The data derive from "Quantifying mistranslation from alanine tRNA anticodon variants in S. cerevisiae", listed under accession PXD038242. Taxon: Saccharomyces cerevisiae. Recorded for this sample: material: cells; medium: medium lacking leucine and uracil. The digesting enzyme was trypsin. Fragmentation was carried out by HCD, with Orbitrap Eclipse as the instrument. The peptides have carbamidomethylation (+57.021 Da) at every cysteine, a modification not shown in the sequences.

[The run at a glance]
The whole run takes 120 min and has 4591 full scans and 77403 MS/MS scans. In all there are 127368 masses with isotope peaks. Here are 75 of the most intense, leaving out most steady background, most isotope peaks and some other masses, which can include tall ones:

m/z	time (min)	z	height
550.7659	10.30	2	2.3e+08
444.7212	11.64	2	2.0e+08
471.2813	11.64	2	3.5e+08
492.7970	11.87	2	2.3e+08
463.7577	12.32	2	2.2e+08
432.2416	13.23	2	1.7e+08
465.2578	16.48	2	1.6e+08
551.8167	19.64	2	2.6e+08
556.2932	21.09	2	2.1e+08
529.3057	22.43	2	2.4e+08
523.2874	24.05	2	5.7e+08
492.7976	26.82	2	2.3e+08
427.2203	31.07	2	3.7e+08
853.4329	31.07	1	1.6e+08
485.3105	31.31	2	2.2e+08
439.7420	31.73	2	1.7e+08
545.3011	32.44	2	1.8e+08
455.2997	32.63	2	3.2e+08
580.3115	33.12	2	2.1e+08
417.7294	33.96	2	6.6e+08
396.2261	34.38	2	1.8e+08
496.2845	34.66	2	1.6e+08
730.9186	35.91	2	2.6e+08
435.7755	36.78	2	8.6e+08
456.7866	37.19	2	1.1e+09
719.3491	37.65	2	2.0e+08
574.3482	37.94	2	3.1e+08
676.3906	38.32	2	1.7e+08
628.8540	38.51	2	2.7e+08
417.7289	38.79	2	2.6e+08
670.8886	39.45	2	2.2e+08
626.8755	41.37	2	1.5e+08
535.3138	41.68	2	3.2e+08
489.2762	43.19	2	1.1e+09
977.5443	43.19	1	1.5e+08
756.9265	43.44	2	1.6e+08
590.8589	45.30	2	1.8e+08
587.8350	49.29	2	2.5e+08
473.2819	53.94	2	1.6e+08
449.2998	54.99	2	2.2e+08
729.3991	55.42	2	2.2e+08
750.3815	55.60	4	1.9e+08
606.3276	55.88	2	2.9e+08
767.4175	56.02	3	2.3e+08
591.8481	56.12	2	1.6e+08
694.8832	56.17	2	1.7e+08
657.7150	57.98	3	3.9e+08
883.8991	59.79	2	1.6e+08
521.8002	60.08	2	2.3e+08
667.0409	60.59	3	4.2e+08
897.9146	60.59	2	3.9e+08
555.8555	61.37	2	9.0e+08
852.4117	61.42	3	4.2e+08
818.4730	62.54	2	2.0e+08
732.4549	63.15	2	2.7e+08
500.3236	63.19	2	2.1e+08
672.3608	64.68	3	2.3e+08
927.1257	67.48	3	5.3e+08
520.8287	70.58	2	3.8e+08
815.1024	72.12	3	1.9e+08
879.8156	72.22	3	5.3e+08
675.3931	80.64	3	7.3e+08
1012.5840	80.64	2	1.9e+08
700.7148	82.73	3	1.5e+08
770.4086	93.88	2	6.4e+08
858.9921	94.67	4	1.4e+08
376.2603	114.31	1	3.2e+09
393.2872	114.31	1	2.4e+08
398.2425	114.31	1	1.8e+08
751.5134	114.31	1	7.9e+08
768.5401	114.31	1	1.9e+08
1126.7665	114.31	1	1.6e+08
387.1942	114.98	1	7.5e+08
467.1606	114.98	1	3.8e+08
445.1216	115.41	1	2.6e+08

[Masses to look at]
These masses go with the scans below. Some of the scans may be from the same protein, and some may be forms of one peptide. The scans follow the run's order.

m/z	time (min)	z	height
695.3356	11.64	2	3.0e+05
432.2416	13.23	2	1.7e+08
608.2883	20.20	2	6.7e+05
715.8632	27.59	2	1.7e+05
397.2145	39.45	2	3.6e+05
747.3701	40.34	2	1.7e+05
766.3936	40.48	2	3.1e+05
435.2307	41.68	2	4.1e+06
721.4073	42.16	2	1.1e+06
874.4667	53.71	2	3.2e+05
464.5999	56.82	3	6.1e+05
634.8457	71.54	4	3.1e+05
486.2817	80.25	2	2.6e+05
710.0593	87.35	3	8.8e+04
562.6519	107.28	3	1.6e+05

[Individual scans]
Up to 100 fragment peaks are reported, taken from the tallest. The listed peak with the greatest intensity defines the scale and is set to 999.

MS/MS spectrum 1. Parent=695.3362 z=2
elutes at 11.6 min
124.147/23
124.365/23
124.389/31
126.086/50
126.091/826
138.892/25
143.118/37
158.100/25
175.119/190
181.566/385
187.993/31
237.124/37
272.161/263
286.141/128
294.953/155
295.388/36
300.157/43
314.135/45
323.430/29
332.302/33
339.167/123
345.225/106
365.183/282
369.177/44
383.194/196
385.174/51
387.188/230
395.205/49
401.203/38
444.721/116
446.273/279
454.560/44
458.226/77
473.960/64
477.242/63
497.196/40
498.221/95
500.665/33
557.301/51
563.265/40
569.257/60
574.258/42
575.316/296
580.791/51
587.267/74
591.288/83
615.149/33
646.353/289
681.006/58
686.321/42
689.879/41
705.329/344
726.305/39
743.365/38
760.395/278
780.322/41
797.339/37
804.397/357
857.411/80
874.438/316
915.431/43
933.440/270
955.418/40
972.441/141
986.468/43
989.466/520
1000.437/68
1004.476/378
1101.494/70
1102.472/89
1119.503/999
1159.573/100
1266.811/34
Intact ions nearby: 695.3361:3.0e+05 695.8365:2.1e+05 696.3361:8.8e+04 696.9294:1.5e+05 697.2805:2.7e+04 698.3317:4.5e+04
Peak labels: y1 (175.119), y2 (345.225), y3 (446.273), y4 (575.316), y5 (646.353), y6 (760.395), y7 (874.438), y8 (989.466), y9 (1159.573), b3 (401.203), y4-H2O (557.301), y6-NH3 (743.365), y7-NH3 (857.411), y8-NH3 (972.441), b3-H2O (383.194), b4-H2O (498.221), b6-H2O (726.305), b7-H2O (797.339), TK(+42.01)D-H2O internal (369.177), TK(+42.01)D internal (387.188), immonium K(ac)-NH3 (126.091), immonium K(ac) (143.118)
Potential peptides:
#1 ETK(+42.01)DNNAETK(+42.01)R [fairly high]
From: Superkiller protein 7 (SKI7, Q08491)

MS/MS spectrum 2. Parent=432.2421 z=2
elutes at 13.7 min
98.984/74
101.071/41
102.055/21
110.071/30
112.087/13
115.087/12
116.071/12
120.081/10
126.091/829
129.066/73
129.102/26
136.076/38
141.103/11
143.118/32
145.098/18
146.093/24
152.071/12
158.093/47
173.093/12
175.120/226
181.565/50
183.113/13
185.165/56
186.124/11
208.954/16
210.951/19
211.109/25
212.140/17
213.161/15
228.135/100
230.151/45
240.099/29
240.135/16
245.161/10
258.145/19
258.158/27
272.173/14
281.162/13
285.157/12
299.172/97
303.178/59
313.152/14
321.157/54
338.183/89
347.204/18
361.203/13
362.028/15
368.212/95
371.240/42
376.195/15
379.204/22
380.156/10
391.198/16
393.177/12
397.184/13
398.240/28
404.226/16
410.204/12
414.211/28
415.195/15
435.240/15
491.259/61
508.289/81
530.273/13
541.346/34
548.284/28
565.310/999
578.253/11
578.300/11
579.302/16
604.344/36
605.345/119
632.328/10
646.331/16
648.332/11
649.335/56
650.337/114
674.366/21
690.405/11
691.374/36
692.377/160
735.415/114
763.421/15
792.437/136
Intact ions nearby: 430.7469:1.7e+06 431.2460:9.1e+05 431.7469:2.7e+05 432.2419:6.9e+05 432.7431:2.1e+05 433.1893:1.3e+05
Peak labels: y1 (175.120), y2 (338.183), y4 (565.310), y6 (735.415), y6++ (368.212), b2 (228.135), b3 (299.172), y1-NH3 (158.093), y2-NH3 (321.157), y4-NH3 (548.284), b2-NH3 (211.109), b3-H2O (281.162), b5-H2O (508.289), a1 (101.071), K(+42.01)GY internal (391.198), VAK(+42.01)G internal (398.240), immonium R-NH3 (112.087), immonium K(ac)-NH3 (126.091), immonium Y (136.076), immonium K(ac) (143.118)
Potential peptides:
#1 QVAK(+42.01)GYR [low]
From: Low-affinity potassium transport protein (TRK2, P28584), if the peptide is right

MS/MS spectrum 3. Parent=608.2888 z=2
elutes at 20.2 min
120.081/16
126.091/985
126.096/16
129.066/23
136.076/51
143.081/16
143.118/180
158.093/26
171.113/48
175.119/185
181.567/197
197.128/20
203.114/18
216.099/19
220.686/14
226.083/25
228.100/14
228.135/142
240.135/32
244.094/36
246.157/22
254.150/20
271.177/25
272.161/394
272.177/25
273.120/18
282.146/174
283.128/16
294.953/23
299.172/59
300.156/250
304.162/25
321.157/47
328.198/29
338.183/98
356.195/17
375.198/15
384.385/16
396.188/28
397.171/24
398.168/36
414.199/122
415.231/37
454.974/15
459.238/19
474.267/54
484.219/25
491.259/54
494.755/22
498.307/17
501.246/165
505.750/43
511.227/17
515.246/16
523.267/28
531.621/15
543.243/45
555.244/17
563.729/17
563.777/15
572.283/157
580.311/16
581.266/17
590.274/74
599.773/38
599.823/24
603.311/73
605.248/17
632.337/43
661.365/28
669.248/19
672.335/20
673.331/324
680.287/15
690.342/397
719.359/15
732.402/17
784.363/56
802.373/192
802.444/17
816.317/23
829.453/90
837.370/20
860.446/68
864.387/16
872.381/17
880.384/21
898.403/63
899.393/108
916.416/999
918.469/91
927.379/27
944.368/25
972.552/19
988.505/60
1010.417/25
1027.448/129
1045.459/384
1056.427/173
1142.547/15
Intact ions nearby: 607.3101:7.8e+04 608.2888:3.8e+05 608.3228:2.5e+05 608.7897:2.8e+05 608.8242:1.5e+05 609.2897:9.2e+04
Peak labels: y1 (175.119), y2 (338.183), y3 (501.246), y4 (572.283), y5 (673.331), y6 (802.373), y7 (916.416), y8 (1045.459), b2 (300.156), b3 (414.199), b4 (543.243), y1-NH3 (158.093), y2-NH3 (321.157), y3-NH3 (484.219), y6-H2O (784.363), y7-H2O (898.403), y7-NH3 (899.393), y8-H2O (1027.448), b2-H2O (282.146), b2-NH3 (283.128), b3-H2O (396.188), b3-NH3 (397.171), a1 (143.118), a2 (272.161), a4 (515.246), precursor-NH3++ (599.773), EN-CO internal (216.099), EN-H2O internal (226.083), EN internal (244.094), AYY internal (398.168), immonium K(ac)-NH3 (126.091), immonium Y (136.076)
Potential peptides:
#1 K(+42.01)ENETAYYR [high]
From: Putative uncharacterized protein YHR045W (YHR045W, P38775)

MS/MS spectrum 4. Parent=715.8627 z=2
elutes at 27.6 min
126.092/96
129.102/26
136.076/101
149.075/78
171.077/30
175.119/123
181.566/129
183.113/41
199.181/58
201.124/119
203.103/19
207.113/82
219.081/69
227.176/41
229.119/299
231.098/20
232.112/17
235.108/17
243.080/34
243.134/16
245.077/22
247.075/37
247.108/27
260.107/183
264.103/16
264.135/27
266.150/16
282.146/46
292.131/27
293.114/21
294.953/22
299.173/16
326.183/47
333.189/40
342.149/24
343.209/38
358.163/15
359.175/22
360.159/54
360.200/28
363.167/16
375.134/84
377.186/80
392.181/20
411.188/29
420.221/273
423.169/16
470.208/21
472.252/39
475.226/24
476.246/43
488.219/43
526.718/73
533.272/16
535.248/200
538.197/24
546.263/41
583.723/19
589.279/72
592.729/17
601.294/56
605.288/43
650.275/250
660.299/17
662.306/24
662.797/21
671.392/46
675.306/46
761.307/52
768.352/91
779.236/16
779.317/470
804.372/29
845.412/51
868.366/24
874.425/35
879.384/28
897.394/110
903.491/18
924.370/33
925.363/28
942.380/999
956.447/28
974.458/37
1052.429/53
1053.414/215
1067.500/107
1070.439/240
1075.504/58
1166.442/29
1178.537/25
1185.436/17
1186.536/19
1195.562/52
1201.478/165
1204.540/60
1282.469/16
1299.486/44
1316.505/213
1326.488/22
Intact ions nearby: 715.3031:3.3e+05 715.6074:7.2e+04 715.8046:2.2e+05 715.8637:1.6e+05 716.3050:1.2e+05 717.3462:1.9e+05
Peak labels: y1 (175.119), y3 (360.200), y4 (475.226), y5 (546.263), y6 (675.306), y7 (845.412), y8 (974.458), y9 (1075.504), y10 (1204.540), b2 (227.176), y8-H2O (956.447), y10-H2O (1186.536), a2 (199.181), immonium K(ac)-NH3 (126.092)
Potential peptides:
#1 LLETEK(+42.01)EADANR [fairly high]
From: Protein SCO2, mitochondrial (SCO2, P38072)

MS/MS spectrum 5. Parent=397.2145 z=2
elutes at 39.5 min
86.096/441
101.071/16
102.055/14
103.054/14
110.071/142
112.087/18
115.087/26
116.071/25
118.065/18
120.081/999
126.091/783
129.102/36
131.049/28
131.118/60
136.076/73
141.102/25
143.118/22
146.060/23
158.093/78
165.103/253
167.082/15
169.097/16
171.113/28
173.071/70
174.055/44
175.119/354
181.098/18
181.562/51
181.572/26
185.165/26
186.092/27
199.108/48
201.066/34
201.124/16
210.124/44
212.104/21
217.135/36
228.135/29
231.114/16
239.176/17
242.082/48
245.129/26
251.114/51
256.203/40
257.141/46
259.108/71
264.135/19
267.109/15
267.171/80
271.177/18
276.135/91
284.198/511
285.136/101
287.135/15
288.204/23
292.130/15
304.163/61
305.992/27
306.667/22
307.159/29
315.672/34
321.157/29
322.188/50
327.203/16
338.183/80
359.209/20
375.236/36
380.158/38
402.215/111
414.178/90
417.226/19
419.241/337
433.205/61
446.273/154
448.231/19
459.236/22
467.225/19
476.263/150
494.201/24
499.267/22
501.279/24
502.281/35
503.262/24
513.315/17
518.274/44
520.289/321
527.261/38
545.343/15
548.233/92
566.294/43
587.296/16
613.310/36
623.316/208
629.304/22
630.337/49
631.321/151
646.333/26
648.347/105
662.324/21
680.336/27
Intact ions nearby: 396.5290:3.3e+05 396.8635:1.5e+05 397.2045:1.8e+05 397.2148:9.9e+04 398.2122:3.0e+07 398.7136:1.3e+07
Peak labels: y1 (175.119), y2 (338.183), y3 (467.225), y4 (566.294), y5 (623.316), y6 (680.336), b2 (171.113), b3 (228.135), b4 (327.203), y1-NH3 (158.093), y2-NH3 (321.157), y6-H2O (662.324), b3-H2O (210.124), a2 (143.118), immonium L/I (86.096), immonium E (102.055), immonium R-NH3 (112.087), immonium Y (136.076)
Potential peptides:
#1 LGGVEYR [high]
From: Low-affinity potassium transport protein (TRK2, P28584) (or a close relative)

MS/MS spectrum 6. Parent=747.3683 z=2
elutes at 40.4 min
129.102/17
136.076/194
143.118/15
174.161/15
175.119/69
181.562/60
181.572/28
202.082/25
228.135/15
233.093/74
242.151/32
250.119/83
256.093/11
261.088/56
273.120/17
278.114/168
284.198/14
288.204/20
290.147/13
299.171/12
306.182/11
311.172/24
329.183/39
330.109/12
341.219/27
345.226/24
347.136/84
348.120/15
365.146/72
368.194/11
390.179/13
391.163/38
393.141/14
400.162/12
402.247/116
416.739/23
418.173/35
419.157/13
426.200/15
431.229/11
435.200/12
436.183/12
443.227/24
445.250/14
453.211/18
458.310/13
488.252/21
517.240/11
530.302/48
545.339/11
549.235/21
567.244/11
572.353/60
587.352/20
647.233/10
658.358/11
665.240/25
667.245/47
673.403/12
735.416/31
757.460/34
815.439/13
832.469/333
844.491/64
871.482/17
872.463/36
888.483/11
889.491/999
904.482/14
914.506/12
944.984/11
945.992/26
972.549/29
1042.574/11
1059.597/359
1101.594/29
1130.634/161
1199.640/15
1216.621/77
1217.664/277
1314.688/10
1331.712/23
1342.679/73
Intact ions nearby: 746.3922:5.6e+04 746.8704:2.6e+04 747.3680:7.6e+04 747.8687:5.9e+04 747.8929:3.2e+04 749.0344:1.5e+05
Peak labels: y1 (175.119), y2 (288.204), y3 (458.310), y4 (587.352), y6 (757.460), y7 (844.491), y8 (972.549), y9 (1101.594), y10 (1216.621), b2 (278.114), b3 (393.141), b2-NH3 (261.088), a2 (250.119), a3 (365.146), QSG internal (273.120), immonium Y (136.076), immonium K(ac) (143.118)
Potential peptides:
#1 NYDEQSGLEK(+42.01)IR [high]
From: Protein SCO2, mitochondrial (SCO2, P38072)

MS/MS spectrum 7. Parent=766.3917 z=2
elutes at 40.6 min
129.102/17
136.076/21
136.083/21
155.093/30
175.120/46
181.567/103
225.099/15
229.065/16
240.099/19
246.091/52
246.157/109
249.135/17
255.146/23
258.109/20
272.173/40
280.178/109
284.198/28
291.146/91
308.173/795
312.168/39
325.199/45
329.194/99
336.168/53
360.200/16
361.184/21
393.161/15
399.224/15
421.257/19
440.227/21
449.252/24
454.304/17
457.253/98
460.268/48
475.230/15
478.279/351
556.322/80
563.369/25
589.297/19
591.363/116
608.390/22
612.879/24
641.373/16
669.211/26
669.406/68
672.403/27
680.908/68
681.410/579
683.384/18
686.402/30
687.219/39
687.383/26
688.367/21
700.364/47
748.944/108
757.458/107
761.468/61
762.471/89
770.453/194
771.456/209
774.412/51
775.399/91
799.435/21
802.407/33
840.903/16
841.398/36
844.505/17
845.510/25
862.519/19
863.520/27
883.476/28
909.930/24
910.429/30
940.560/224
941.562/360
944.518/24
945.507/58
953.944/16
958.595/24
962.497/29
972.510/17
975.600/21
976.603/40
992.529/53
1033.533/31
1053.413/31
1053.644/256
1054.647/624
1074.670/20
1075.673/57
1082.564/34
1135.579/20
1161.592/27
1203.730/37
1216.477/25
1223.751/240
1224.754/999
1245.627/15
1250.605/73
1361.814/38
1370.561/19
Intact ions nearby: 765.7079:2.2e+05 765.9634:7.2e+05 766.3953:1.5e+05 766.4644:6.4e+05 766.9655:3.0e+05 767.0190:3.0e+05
Peak labels: y1 (175.120), y5 (700.364), y6 (799.435), y7 (962.497), y8 (1033.533), y9 (1161.592), b2 (258.109), b2-H2O (240.099), b9-NH3 (1082.564), immonium Y (136.076)
Potential peptides:
#1 EQIQAYVPK(+42.01)EER [very low]
From: Protein SCO2, mitochondrial (SCO2, P38072), if the peptide is right

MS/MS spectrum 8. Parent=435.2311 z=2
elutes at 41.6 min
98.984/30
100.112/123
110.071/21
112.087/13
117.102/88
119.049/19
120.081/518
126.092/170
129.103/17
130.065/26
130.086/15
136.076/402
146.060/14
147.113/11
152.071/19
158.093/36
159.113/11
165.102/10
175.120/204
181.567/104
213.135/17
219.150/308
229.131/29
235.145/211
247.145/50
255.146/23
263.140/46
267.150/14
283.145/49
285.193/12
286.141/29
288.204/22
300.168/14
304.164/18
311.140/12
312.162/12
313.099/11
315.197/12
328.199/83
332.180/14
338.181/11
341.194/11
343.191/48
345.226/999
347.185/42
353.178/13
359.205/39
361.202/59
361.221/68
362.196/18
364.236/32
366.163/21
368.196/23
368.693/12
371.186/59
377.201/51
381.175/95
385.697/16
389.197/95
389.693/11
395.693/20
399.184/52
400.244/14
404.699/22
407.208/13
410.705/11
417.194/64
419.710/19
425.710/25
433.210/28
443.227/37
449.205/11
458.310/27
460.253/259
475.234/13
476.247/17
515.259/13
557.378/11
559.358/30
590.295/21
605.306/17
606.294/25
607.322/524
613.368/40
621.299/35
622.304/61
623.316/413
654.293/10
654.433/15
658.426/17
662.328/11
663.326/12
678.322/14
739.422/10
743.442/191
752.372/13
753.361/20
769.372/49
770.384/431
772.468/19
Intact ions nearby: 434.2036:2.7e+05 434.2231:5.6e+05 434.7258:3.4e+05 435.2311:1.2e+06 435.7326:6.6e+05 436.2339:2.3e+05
Peak labels: y1 (175.120), y4 (460.253), y5 (607.322), y5++ (304.164), y6 (770.384), y6++ (385.697), b2 (263.140), y1-NH3 (158.093), y2-NH3 (255.146), y4-NH3 (443.227), y5-NH3 (590.295), y6-H2O (752.372), y6-NH3 (753.361), a2 (235.145), STP internal (286.141), FSTP internal (433.210), immonium R-NH3 (112.087), immonium F (120.081), immonium Y (136.076)
Potential peptides:
#1 VYFSTPR [very low]
From: Protein SCO2, mitochondrial (SCO2, P38072), if the peptide is right

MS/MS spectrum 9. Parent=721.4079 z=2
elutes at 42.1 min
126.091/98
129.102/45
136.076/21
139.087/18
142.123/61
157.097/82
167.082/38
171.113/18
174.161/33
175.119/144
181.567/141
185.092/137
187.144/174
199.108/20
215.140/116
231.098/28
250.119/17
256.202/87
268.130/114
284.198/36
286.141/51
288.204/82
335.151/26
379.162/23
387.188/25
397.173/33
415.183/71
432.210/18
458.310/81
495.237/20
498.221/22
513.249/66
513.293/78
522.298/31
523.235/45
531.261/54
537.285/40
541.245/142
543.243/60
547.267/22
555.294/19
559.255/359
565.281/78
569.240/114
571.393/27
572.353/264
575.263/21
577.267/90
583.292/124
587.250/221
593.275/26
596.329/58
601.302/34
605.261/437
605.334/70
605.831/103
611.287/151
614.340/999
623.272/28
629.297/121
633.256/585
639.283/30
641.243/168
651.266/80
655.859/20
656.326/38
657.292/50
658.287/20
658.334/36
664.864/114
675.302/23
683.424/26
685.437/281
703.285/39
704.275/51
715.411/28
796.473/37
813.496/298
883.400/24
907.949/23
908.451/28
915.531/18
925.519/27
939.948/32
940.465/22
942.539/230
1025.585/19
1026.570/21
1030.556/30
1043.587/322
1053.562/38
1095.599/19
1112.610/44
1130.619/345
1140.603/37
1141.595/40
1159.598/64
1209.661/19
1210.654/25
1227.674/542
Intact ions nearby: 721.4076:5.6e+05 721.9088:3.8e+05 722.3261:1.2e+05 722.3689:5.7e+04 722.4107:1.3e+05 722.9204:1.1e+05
Peak labels: y1 (175.119), y2 (288.204), y3 (458.310), y4 (572.353), y5 (685.437), y6 (813.496), y7 (942.539), y8 (1043.587), y8++ (522.298), y9 (1130.619), y10 (1227.674), y10++ (614.340), y11++ (664.864), b2 (215.140), y6-NH3 (796.473), y7-NH3 (925.519), y8-H2O (1025.585), y8-H2O++ (513.293), y9-H2O (1112.610), y10-H2O (1209.661), y10-NH3 (1210.654), y10-H2O++ (605.334), y10-NH3++ (605.831), y11-H2O++ (655.859), a2 (187.144), a3 (284.198), PS-CO internal (157.097), PS-H2O internal (167.082), TP-CO internal (171.113), PS internal (185.092), TP internal (199.108), TE internal (231.098), TPS-H2O internal (268.130), TPS internal (286.141), TPST internal (387.188), PSTE internal (415.183), PSTEQ internal (543.243), PSTEQL internal (656.326), immonium K(ac)-NH3 (126.091)
Potential peptides:
#1 ITPSTEQLNK(+42.01)IR [high]
From: Putative uncharacterized protein YHR045W (YHR045W, P38775)

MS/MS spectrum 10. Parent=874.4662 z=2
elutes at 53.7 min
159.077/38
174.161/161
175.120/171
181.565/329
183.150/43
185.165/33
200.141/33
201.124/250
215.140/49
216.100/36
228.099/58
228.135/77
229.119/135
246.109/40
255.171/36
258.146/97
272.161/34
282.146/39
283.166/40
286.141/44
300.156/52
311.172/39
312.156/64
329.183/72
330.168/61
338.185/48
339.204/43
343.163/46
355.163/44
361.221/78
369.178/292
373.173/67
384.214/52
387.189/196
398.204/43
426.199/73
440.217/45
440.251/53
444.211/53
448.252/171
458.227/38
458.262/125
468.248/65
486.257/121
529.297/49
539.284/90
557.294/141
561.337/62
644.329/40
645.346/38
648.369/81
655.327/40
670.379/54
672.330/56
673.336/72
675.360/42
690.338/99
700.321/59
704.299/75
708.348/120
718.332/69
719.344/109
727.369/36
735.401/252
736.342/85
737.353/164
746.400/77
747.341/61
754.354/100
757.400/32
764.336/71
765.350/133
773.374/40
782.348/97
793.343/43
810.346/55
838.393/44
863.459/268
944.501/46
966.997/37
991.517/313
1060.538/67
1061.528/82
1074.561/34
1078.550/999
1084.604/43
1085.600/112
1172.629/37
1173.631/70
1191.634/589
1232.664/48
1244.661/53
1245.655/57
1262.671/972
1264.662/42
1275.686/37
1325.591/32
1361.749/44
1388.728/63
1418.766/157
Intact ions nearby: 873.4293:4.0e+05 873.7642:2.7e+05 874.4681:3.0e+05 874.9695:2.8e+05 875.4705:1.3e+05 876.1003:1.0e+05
Peak labels: y1 (175.120), y3 (361.221), y4 (448.252), y5 (561.337), y6 (648.369), y7 (735.401), y8 (863.459), y9 (991.517), y10 (1078.550), y11 (1191.634), y12 (1262.671), y13 (1361.749), y14 (1418.766), b2 (229.119), b3 (330.168), b4 (387.189), b5 (486.257), b6 (557.294), b7 (670.379), y10-H2O (1060.538), y10-NH3 (1061.528), y11-H2O (1173.631), y12-H2O (1244.661), y12-NH3 (1245.655), b3-H2O (312.156), b4-H2O (369.178), b5-H2O (468.248), b6-H2O (539.284), a2 (201.124), a5 (458.262), a6 (529.297), TG internal (159.077), LT internal (215.140), SQ internal (216.100), GVA internal (228.135), TGV internal (258.146), LTG internal (272.161), LSQ-H2O internal (311.172), LSQ internal (329.183)
Potential peptides:
#1 DLTGVALSQQSSISSVR [high]
From: Putative uncharacterized protein YHR045W (YHR045W, P38775)

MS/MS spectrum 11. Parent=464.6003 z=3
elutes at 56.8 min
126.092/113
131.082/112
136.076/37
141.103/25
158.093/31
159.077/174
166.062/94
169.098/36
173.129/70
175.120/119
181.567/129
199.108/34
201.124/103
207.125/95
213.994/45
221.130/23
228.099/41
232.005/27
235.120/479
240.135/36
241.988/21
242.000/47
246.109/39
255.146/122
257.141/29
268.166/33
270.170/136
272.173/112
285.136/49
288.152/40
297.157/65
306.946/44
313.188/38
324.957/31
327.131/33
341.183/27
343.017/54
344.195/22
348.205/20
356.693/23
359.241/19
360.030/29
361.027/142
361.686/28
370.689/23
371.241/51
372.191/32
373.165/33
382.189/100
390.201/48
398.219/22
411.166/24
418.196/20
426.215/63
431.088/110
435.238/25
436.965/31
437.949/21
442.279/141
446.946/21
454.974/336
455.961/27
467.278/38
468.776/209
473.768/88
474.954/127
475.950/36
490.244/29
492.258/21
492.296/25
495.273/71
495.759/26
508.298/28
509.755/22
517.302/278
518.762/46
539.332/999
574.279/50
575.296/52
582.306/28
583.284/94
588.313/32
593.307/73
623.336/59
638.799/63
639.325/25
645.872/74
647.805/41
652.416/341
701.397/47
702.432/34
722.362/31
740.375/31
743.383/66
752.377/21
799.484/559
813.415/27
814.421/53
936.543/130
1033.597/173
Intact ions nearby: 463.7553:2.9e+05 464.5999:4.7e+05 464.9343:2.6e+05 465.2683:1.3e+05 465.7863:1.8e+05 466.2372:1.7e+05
Peak labels: y1 (175.120), y2 (272.173), y3 (371.241), y4 (442.279), y5 (539.332), y5++ (270.170), y6 (652.416), y7 (799.484), y8 (936.543), y8++ (468.776), y9 (1033.597), y9++ (517.302), y12++ (645.872), b2 (159.077), b3 (246.109), b6 (593.307), b6++ (297.157), b7 (740.375), b7++ (370.689), y1-NH3 (158.093), y2-NH3 (255.146), b3-H2O (228.099), b4-H2O (341.183), b6-H2O (575.296), b6-H2O++ (288.152), b7-H2O (722.362), b7-H2O++ (361.686), a2 (131.082), PA-CO internal (141.103), PA internal (169.098), SI-CO internal (173.129), SI internal (201.124), PH-CO internal (207.125), PH internal (235.120), HF-CO internal (257.141), PAV internal (268.166), HF internal (285.136), IPH internal (348.205), PHF internal (382.189), HFL internal (398.219), SIPH internal (435.238), IPHF internal (495.273)
Potential peptides:
#1 TGSIPHFLPAVPR [high]
From: Putative uncharacterized protein YHR045W (YHR045W, P38775)

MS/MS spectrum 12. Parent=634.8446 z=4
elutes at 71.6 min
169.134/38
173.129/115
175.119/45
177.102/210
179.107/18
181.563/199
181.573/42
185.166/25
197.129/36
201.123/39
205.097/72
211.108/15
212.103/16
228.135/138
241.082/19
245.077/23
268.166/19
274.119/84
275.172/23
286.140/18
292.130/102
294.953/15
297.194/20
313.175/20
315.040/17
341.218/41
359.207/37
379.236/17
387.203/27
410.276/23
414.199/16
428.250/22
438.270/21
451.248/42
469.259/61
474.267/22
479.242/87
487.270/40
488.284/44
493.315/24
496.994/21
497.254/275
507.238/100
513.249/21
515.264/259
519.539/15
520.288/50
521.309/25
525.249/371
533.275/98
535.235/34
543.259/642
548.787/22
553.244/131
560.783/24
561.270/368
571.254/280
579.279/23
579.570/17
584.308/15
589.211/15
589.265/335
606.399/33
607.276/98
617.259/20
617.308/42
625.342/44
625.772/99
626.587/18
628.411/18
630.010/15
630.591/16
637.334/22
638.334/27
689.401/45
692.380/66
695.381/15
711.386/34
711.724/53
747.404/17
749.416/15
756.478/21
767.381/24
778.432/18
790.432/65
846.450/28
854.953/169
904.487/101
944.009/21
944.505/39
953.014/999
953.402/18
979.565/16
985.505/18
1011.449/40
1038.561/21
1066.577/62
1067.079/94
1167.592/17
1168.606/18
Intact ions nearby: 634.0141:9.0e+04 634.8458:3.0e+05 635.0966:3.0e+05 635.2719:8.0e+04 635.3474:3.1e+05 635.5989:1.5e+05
Peak labels: y1 (175.119), y4 (488.284), y5 (625.342), y5++ (313.175), y8 (979.565), y11++ (689.401), y13++ (790.432), y14++ (854.953), y15++ (904.487), y16++ (953.014), y17+++ (692.380), y18++ (1066.577), y18+++ (711.386), b2 (205.097), b3 (292.130), y16-H2O++ (944.009), y16-NH3++ (944.505), b3-H2O (274.119), b4-H2O (387.203), a2 (177.102), precursor-NH3++++ (630.591), IGK(+42.01) internal (341.218), SIGK(+42.01) internal (428.250), IGK(+42.01)P internal (438.270), y18+++ isotope (711.724), y18++ isotope (1067.079)
Potential peptides:
#1 GFSIGK(+42.01)PVESDRLEK(+42.01)ALHLAER [fairly high]
From: Putative uncharacterized protein YHR045W (YHR045W, P38775)

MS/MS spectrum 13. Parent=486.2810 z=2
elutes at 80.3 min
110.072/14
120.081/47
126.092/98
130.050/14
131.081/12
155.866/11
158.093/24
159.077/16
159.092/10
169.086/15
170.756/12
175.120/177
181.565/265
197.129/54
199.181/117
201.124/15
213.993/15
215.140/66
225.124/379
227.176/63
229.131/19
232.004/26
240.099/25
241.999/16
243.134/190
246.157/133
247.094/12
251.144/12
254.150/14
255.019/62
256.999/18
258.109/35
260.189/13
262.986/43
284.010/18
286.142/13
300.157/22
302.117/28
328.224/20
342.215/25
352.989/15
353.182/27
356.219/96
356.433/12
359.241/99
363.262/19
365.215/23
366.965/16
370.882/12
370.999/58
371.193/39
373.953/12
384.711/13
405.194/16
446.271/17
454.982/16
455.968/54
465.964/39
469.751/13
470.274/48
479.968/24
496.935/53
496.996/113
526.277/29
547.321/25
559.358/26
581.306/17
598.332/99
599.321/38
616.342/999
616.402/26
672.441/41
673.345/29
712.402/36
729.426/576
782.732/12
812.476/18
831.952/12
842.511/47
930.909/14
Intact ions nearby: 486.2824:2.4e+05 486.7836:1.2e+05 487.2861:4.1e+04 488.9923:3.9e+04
Peak labels: y1 (175.120), y2 (246.157), y3 (359.241), y5 (616.342), y6 (729.426), y6++ (365.215), y7 (842.511), b1 (130.050), b2 (243.134), b3 (356.219), y1-NH3 (158.093), y2-NH3 (229.131), y3-NH3 (342.215), y4-NH3 (470.274), y5-H2O (598.332), y5-NH3 (599.321), y6-NH3 (712.402), b2-H2O (225.124), a2 (215.140), a3 (328.224), LL-CO internal (199.181), LL internal (227.176), EQ-H2O internal (240.099), EQ internal (258.109), LEQ-H2O internal (353.182), LEQ internal (371.193)
Potential peptides:
#1 (+42.01)-SLLEQLAR [high]
From: Superkiller protein 7 (SKI7, Q08491)

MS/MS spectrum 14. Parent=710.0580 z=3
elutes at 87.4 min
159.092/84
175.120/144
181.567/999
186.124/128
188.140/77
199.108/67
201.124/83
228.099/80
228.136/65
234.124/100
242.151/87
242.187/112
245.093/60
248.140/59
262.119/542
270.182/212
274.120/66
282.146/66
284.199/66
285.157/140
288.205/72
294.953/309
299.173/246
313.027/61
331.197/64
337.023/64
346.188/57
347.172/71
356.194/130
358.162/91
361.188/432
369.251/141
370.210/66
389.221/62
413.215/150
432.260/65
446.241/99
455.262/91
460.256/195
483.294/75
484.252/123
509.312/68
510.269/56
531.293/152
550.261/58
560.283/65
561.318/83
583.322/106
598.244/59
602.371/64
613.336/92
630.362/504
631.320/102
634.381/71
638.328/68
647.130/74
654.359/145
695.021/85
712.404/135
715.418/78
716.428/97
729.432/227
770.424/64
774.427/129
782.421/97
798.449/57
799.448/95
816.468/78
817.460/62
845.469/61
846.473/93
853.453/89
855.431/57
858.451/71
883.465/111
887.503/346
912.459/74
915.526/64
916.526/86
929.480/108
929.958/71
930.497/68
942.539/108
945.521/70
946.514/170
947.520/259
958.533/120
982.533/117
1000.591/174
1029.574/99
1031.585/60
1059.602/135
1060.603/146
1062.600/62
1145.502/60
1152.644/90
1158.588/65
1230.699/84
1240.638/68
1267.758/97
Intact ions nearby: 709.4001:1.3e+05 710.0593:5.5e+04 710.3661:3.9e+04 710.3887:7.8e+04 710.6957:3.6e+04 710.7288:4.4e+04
Peak labels: y1 (175.120), y2 (288.205), y4 (561.318), y6 (774.427), y7 (887.503), y8 (1000.591), y10 (1267.758), y10++ (634.381), b2 (262.119), b2-NH3 (245.093), b15-NH3++ (912.459), a2 (234.124), immonium W (159.092)
Potential peptides:
#1 NFK(+42.01)DVNTPK(+42.01)LINVWSIR [fairly high]
From: tRNA-specific adenosine deaminase subunit TAD3 (TAD3, Q9URQ3)

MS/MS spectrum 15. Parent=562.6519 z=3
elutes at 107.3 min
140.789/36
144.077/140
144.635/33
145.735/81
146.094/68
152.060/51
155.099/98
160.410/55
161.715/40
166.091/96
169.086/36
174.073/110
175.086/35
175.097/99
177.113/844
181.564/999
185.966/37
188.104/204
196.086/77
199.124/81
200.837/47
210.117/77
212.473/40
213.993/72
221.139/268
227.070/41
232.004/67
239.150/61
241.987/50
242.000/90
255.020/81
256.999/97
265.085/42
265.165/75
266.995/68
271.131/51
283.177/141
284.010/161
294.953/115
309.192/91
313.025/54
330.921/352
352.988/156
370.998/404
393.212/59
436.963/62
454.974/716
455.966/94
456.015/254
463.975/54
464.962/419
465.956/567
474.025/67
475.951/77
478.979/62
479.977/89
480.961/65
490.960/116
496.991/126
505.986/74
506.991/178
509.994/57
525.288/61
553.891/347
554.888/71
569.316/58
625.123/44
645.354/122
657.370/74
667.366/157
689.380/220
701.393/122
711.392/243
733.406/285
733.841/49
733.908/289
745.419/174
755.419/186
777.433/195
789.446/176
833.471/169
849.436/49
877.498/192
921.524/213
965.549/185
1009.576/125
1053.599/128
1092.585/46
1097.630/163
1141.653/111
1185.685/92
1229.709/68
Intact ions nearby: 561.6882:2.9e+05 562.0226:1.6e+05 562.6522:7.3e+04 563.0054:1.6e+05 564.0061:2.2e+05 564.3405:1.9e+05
Peak labels: no ion series assigned
Potential peptides: unknown

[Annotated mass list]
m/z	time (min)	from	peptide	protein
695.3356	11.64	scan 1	ETK(+42.01)DNNAETK(+42.01)R	SKI7
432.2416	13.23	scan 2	QVAK(+42.01)GYR (uncertain)	TRK2, if the peptide is right
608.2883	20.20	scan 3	K(+42.01)ENETAYYR	YHR045W
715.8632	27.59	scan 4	LLETEK(+42.01)EADANR	SCO2
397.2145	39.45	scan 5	LGGVEYR	TRK2 (or a close relative)
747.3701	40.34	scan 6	NYDEQSGLEK(+42.01)IR	SCO2
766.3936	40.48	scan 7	EQIQAYVPK(+42.01)EER (only a guess)	SCO2, if the peptide is right
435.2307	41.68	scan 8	VYFSTPR (only a guess)	SCO2, if the peptide is right
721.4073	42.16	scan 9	ITPSTEQLNK(+42.01)IR	YHR045W
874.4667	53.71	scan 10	DLTGVALSQQSSISSVR	YHR045W
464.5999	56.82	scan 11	TGSIPHFLPAVPR	YHR045W
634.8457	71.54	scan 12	GFSIGK(+42.01)PVESDRLEK(+42.01)ALHLAER	YHR045W
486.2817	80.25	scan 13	(+42.01)-SLLEQLAR	SKI7
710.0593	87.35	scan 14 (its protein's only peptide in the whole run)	NFK(+42.01)DVNTPK(+42.01)LINVWSIR	TAD3 (rests on one peptide)
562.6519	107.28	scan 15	no label	-

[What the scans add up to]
- Scans 1 and 13: 2 peptides of Superkiller protein 7 (SKI7, Q08491). These scans cover residues 2-9 and 42-52 of its 747 residues.
- Scans 3, 9, 10, 11 and 12: 5 peptides of Putative uncharacterized protein YHR045W (YHR045W, P38775). These scans cover residues 34-59, 161-173, 424-435 and 511-532 of its 560 residues.
- Scans 4 and 6: 2 peptides of Protein SCO2, mitochondrial (SCO2, P38072). These scans cover residues 103-114 and 265-276 of its 301 residues. Scans 7 and 8 may belong here too.